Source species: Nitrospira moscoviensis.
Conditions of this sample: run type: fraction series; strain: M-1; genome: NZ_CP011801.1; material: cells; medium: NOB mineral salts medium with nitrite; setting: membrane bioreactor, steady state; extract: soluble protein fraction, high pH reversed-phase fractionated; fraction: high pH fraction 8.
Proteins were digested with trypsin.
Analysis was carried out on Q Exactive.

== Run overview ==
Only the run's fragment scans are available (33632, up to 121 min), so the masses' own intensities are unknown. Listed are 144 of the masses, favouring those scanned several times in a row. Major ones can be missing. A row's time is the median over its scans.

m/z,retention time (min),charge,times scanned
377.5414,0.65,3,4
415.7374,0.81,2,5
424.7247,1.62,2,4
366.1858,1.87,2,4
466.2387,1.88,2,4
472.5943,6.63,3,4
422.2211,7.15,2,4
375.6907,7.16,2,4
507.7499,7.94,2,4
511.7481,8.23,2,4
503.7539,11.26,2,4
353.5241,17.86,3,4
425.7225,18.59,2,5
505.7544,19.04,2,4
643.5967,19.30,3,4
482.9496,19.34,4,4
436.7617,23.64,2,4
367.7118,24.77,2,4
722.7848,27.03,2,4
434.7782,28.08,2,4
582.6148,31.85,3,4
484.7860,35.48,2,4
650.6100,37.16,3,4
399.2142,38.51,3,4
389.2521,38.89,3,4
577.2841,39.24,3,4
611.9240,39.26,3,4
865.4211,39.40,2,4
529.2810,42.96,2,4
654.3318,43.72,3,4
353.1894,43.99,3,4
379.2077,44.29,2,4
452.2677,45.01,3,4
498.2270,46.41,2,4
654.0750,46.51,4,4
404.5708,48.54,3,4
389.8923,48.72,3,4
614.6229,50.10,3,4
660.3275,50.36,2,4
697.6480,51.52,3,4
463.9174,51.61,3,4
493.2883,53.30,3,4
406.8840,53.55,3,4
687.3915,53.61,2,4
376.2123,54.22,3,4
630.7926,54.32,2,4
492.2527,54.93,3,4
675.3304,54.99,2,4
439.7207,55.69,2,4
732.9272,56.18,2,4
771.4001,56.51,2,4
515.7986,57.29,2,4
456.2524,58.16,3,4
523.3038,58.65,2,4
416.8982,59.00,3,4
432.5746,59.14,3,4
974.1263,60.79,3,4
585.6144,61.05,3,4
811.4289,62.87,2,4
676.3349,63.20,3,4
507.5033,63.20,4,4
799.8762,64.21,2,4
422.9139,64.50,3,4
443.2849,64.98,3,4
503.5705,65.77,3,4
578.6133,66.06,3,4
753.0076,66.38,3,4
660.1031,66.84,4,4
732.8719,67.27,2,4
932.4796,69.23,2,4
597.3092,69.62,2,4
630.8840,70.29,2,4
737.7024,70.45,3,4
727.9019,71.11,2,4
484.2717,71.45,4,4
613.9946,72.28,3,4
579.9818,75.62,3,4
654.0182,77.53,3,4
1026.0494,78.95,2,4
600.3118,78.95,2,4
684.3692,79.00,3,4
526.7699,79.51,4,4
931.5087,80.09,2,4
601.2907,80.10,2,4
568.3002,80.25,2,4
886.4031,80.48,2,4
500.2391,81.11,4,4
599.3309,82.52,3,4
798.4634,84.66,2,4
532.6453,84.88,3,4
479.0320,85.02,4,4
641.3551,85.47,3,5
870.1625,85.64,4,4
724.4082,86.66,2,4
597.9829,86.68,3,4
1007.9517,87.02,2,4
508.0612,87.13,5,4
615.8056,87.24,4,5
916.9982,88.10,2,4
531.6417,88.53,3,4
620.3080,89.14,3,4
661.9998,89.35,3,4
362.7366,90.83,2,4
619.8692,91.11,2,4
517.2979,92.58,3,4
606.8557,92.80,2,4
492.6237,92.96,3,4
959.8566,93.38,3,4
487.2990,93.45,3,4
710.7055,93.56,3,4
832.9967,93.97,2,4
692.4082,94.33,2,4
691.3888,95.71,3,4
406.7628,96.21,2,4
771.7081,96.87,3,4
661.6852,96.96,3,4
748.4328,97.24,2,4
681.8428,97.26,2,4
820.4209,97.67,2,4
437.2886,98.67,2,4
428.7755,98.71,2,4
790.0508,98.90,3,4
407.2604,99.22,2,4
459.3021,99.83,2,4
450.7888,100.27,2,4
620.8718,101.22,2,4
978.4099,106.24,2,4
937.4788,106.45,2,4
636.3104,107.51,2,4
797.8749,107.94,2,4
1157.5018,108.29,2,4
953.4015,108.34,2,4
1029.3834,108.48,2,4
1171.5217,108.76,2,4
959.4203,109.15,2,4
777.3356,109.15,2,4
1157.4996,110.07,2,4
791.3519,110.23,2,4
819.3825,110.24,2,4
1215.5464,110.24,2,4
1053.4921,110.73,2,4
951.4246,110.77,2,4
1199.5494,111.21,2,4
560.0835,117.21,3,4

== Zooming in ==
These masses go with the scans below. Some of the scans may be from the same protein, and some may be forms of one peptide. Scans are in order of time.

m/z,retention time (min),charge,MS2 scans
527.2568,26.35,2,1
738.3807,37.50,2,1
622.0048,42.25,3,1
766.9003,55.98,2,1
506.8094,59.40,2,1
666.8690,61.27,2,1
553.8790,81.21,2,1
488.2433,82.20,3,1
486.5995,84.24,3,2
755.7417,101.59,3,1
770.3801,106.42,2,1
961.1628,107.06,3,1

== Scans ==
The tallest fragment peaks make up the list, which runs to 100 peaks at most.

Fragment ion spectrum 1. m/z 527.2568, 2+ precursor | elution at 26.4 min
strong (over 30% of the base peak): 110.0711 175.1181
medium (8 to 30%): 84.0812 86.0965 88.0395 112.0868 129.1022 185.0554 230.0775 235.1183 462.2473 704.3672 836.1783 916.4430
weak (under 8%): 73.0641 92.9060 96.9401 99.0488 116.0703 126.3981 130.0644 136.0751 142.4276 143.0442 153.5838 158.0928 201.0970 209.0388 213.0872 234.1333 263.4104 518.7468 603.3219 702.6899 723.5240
Annotated peaks:
86.0965 → L/I immonium
88.0395 → D immonium
110.0711 → H immonium
112.0868 → R-NH3 immonium
158.0928 → y1-NH3
175.1181 → y1
213.0872 → PD internal
235.1183 → b2
518.7468 → precursor-NH3^2
603.3219 → y4
704.3672 → y5
916.4430 → y7
Shortlist: {"HPDTWLER": "99%"}
Source protein: Plasmid stabilization system (NITMOv2_4748, A0A0K2GKG1)

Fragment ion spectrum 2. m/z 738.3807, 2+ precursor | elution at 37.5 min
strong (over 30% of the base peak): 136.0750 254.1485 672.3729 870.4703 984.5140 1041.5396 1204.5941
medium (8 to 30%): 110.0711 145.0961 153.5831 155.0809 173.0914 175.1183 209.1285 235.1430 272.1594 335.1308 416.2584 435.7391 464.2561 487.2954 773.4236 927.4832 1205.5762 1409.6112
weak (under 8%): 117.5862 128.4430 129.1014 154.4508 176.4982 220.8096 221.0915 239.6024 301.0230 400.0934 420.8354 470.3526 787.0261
Annotated peaks:
136.0750 → Y immonium
145.0961 → a2
155.0809 → b2-H2O
173.0914 → b2
175.1183 → y1
221.0915 → YG internal
254.1485 → b3-H2O
272.1594 → b3
335.1308 → YGGG internal
416.2584 → y4
435.7391 → y9^2
464.2561 → y10^2
487.2954 → y5
672.3729 → y7
773.4236 → y8
870.4703 → y9
927.4832 → y10
984.5140 → y11
1041.5396 → y12
1204.5941 → y13
Shortlist: {"ATVYGGGPTGQAGALR": "99%"}
Source protein: Small ribosomal subunit protein uS9 (rpsI, A0A0K2GB35)

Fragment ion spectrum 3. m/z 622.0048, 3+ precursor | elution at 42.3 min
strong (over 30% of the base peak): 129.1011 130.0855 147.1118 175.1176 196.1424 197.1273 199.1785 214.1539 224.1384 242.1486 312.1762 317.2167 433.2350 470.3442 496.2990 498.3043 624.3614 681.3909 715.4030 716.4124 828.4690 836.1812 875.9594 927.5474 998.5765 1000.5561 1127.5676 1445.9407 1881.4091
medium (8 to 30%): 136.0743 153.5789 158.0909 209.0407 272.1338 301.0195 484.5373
Annotated peaks:
158.0909 → y1-NH3
175.1176 → y1
199.1785 → a2
312.1762 → y2
496.2990 → y4
498.3043 → b4
624.3614 → y5
875.9594 → y16^2
1127.5676 → b11
Shortlist: {"LLDRPTGSGTELQALHR": "90%"}
Source protein: Lon protease (lon, A0A0K2GCP9)

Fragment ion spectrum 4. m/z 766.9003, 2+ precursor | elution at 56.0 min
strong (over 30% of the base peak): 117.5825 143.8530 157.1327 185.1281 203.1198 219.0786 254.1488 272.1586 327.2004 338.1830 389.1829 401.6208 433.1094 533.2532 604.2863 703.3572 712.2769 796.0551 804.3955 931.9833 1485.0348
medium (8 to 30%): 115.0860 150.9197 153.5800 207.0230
Annotated peaks:
157.1327 → a2
185.1281 → b2
219.0786 → SM internal
254.1488 → b3-H2O
272.1586 → b3
327.2004 → VNL internal
389.1829 → ASMV internal
533.2532 → y4
604.2863 → y5
703.3572 → y6
804.3955 → y7
Shortlist: {"IASMVNLTVAEEQK": "90%"}
Source protein: Lon protease (lon, A0A0K2GCP9)

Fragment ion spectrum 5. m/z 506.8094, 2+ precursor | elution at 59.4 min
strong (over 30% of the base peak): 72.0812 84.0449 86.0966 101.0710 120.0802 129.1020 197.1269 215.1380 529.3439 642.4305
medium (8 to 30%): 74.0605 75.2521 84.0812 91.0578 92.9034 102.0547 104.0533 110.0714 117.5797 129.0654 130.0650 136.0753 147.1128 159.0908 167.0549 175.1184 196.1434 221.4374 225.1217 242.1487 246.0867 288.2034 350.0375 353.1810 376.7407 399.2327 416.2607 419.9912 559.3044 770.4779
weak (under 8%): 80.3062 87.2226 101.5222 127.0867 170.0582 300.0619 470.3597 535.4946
Annotated peaks:
84.0449 → E-H2O immonium
86.0966 → L/I immonium
101.0710 → Q immonium
102.0547 → a1
175.1184 → y1
215.1380 → a2
225.1217 → b2-H2O
288.2034 → y2
353.1810 → b3-H2O
399.2327 → y3-NH3
416.2607 → y3
529.3439 → y4
642.4305 → y5
770.4779 → y6
Shortlist: {"EIQILQLR": "99%"}
Source protein: Lon protease (lon, A0A0K2GCP9)

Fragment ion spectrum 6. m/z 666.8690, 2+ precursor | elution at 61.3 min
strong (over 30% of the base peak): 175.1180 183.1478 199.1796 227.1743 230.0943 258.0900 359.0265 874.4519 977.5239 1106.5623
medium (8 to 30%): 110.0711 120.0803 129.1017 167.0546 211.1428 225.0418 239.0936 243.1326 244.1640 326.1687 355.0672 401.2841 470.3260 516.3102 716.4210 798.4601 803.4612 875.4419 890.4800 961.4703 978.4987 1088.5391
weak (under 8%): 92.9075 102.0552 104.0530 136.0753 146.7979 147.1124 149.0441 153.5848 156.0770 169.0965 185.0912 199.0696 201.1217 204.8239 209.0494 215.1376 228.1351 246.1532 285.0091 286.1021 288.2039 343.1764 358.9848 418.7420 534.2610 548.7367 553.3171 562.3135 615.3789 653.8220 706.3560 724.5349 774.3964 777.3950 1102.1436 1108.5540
Annotated peaks:
102.0552 → E immonium
175.1180 → y1
199.1796 → a2
227.1743 → b2
288.2039 → y2
401.2841 → y3
516.3102 → y4
615.3789 → y5
716.4210 → y6
803.4612 → y7
890.4800 → y8
977.5239 → y9
1106.5623 → y10
Shortlist: {"LLESSSTVDLLR": "99%"}
Source protein: Lon protease (lon, A0A0K2GCP9)

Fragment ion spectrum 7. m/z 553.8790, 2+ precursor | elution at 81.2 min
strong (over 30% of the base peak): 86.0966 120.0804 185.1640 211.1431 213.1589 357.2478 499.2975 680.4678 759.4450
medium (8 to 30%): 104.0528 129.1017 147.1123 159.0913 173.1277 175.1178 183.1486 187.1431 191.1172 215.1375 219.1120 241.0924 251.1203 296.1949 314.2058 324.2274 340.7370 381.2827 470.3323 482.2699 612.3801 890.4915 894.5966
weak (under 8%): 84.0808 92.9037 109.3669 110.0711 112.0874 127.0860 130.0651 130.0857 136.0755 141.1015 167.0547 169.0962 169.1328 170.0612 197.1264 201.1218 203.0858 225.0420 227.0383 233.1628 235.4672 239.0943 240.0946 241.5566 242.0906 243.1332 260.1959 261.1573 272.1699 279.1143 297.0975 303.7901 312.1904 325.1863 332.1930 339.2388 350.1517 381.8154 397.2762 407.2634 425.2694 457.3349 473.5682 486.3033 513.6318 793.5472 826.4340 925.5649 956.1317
Annotated peaks:
84.0808 → K-NH3 immonium
86.0966 → L/I immonium
129.1017 → y1-H2O
130.0857 → y1-NH3
147.1123 → y1
183.1486 → LP-CO internal
185.1640 → a2
187.1431 → LT-CO internal
197.1264 → LT-H2O internal
211.1431 → LP internal
213.1589 → b2
215.1375 → LT internal
260.1959 → y2
296.1949 → b3-H2O
312.1904 → TLP internal
314.2058 → b3
324.2274 → LPI internal
339.2388 → y3-H2O
340.7370 → y6^2
357.2478 → y3
397.2762 → y7^2
470.3323 → y4
680.4678 → y6
793.5472 → y7
894.5966 → y8
Shortlist: {"VLTLPILPIK": "99%"}
Source protein: Lon protease (lon, A0A0K2GCP9)
Probable second peptide in the scan: FAMFLPNLR (2+, m/z 554.80): y1 175.1178, b2 219.1120, b3 350.1517, y4 499.2975, y5 612.3801, y6 759.4450, y7 890.4915

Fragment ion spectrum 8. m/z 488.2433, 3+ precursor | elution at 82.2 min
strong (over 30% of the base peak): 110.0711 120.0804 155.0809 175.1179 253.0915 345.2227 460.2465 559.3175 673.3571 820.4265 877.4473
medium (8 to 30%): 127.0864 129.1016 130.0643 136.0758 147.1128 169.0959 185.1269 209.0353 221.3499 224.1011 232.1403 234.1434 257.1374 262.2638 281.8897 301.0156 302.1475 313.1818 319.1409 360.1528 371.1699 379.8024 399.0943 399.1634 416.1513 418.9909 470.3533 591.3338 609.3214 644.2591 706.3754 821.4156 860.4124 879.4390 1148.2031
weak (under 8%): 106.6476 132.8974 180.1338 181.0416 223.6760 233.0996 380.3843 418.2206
Annotated peaks:
110.0711 → H immonium
120.0804 → F immonium
129.1016 → y1-H2O
136.0758 → Y immonium
147.1128 → y1
234.1434 → y2
253.0915 → b2
360.1528 → PFD internal
416.1513 → b3
609.3214 → y5
644.2591 → b5
706.3754 → y6
Shortlist: {"DHYLDLPFDLSK": "99%"}
Source protein: Lon protease (lon, A0A0K2GCP9)

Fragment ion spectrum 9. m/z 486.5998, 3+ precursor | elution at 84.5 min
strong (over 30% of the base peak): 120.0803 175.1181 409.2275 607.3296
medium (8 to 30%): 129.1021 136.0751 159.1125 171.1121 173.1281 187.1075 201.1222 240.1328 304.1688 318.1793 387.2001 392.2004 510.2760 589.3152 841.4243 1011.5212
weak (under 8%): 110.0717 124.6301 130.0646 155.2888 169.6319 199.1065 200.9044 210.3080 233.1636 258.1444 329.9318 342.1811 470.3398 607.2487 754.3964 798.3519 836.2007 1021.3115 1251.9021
Annotated peaks:
110.0717 → H immonium
120.0803 → F immonium
159.1125 → a2
171.1121 → GL internal
173.1281 → SL-CO internal
175.1181 → y1
187.1075 → b2
199.1065 → PT internal
201.1222 → SL internal
240.1328 → GLS-H2O internal
258.1444 → GLS internal
304.1688 → y5^2
318.1793 → LFG internal
392.2004 → y3-NH3
409.2275 → y3
510.2760 → y4
589.3152 → y5-H2O
607.3296 → y5
754.3964 → y6
841.4243 → y7
1011.5212 → y9
Shortlist: {"VSLFGLSFPTPHR": "99%"}
Source protein: Photosynthesis system II assembly factor Ycf48/Hcf136-like domain-containing protein (NITMOv2_2479, A0A0K2GE69)

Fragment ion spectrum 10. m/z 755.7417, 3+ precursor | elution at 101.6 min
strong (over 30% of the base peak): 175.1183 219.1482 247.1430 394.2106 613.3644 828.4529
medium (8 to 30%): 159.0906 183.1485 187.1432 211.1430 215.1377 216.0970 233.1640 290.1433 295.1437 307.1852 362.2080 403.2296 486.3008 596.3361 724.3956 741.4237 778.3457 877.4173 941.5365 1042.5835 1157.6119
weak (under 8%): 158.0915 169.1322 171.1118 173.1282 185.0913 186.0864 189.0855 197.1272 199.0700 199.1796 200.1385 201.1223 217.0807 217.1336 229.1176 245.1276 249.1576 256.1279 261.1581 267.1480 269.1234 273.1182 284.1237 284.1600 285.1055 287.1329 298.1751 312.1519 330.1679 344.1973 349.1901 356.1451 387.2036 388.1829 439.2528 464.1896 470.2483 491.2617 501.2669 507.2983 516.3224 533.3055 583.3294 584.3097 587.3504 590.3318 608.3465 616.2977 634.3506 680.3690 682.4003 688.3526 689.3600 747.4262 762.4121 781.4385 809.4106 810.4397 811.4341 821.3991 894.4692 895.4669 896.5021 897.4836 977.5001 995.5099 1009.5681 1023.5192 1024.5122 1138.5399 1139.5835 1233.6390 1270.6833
Annotated peaks:
158.0915 → y1-NH3
173.1282 → IS-CO internal
175.1183 → y1
183.1485 → PL-CO internal
186.0864 → AN internal
187.1432 → IT-CO internal
189.0855 → DT-CO internal
197.1272 → IT-H2O internal
199.0700 → DT-H2O internal
201.1223 → IS internal
211.1430 → PL internal
215.1377 → IT internal
216.0970 → NT internal
217.0807 → DT internal
219.1482 → a2
229.1176 → LD internal
233.1640 → FI-CO internal
247.1430 → b2
261.1581 → FI internal
267.1480 → FF-CO internal
269.1234 → TAN-H2O internal
273.1182 → y2-NH3
287.1329 → TAN internal
290.1433 → y2
295.1437 → FF internal
307.1852 → y5^2
362.2080 → y6-H2O^2
388.1829 → TTAN internal
394.2106 → b3
403.2296 → y3
439.2528 → PLLD internal
507.2983 → b4
590.3318 → b5-H2O
596.3361 → y5-NH3
608.3465 → b5
613.3644 → y5
724.3956 → y6-NH3
741.4237 → y6
762.4121 → b7-H2O
810.4397 → y7-H2O
811.4341 → y7-NH3
828.4529 → y7
894.4692 → b8
941.5365 → y8
977.5001 → b9-H2O
995.5099 → b9
1042.5835 → y9
1157.6119 → y10
1270.6833 → y11
Shortlist: {"VFFITTANTLDTISQPLLDR": "99%"}
Source protein: Lon protease (lon, A0A0K2GCP9)

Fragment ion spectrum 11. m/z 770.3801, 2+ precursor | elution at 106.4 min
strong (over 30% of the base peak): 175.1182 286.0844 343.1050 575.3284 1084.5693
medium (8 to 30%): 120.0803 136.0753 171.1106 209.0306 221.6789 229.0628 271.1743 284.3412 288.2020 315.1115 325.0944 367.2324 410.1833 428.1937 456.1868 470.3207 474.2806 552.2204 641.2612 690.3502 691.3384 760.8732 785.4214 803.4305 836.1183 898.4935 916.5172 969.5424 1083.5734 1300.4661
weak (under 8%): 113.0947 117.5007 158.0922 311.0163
Annotated peaks: nothing assigned
Shortlist: no peptide assigned

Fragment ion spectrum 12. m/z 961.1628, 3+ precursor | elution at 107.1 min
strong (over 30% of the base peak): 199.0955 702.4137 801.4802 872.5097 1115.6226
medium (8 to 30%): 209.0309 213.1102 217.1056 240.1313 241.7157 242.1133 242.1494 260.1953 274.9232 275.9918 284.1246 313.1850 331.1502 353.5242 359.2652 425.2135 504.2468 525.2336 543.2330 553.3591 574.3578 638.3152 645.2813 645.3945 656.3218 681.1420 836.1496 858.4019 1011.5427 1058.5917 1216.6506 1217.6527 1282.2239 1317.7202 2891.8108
Annotated peaks:
242.1133 → b3-H2O
242.1494 → IQ internal
260.1953 → y2
313.1850 → AIQ internal
359.2652 → y3
504.2468 → QFLD internal
543.2330 → b6-H2O
574.3578 → y6
645.3945 → y7
656.3218 → b7-H2O
702.4137 → y8
801.4802 → y9
858.4019 → b9-H2O
872.5097 → y10
1058.5917 → y11
1115.6226 → y12
1216.6506 → y13
1217.6527 → y13+i
1317.7202 → y14
Shortlist: {"SATEATLMAIQFLDATTGWAVGAGGTVLK at M+1": "90%"}
Source protein: Photosynthesis system II assembly factor Ycf48/Hcf136-like domain-containing protein (NITMOv2_2479, A0A0K2GE69)

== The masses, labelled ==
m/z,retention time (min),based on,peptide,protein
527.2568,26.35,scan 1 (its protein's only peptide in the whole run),HPDTWLER,Plasmid stabilization system (A0A0K2GKG1) (rests on one peptide)
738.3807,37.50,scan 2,ATVYGGGPTGQAGALR,rpsI
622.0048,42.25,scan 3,LLDRPTGSGTELQALHR,lon
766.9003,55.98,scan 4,IASMVNLTVAEEQK,lon
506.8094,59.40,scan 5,EIQILQLR,lon
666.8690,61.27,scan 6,LLESSSTVDLLR,lon
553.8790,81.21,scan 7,VLTLPILPIK,lon
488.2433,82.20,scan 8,DHYLDLPFDLSK,lon
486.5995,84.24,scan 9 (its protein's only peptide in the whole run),VSLFGLSFPTPHR,Photosynthesis system II assembly factor Ycf48/Hcf136-like domain-containing protein (A0A0K2GE69) (rests on one peptide)
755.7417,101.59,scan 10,VFFITTANTLDTISQPLLDR,lon
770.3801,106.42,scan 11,not assigned,-
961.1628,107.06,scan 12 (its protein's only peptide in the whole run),SATEATLMAIQFLDATTGWAVGAGGTVLK at M+1,Photosynthesis system II assembly factor Ycf48/Hcf136-like domain-containing protein (A0A0K2GE69) (rests on one peptide)

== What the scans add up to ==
- Scans 3, 4, 5, 6, 7, 8 and 10: 7 peptides of Lon protease (lon, A0A0K2GCP9). These scans cover residues 7-16, 116-132, 170-195, 204-211 and 455-486 of its 794 residues.
- Scans 9 and 12: 2 peptides of Photosynthesis system II assembly factor Ycf48/Hcf136-like domain-containing protein (NITMOv2_2479, A0A0K2GE69). These scans cover residues 45-73 and 301-313 of its 330 residues.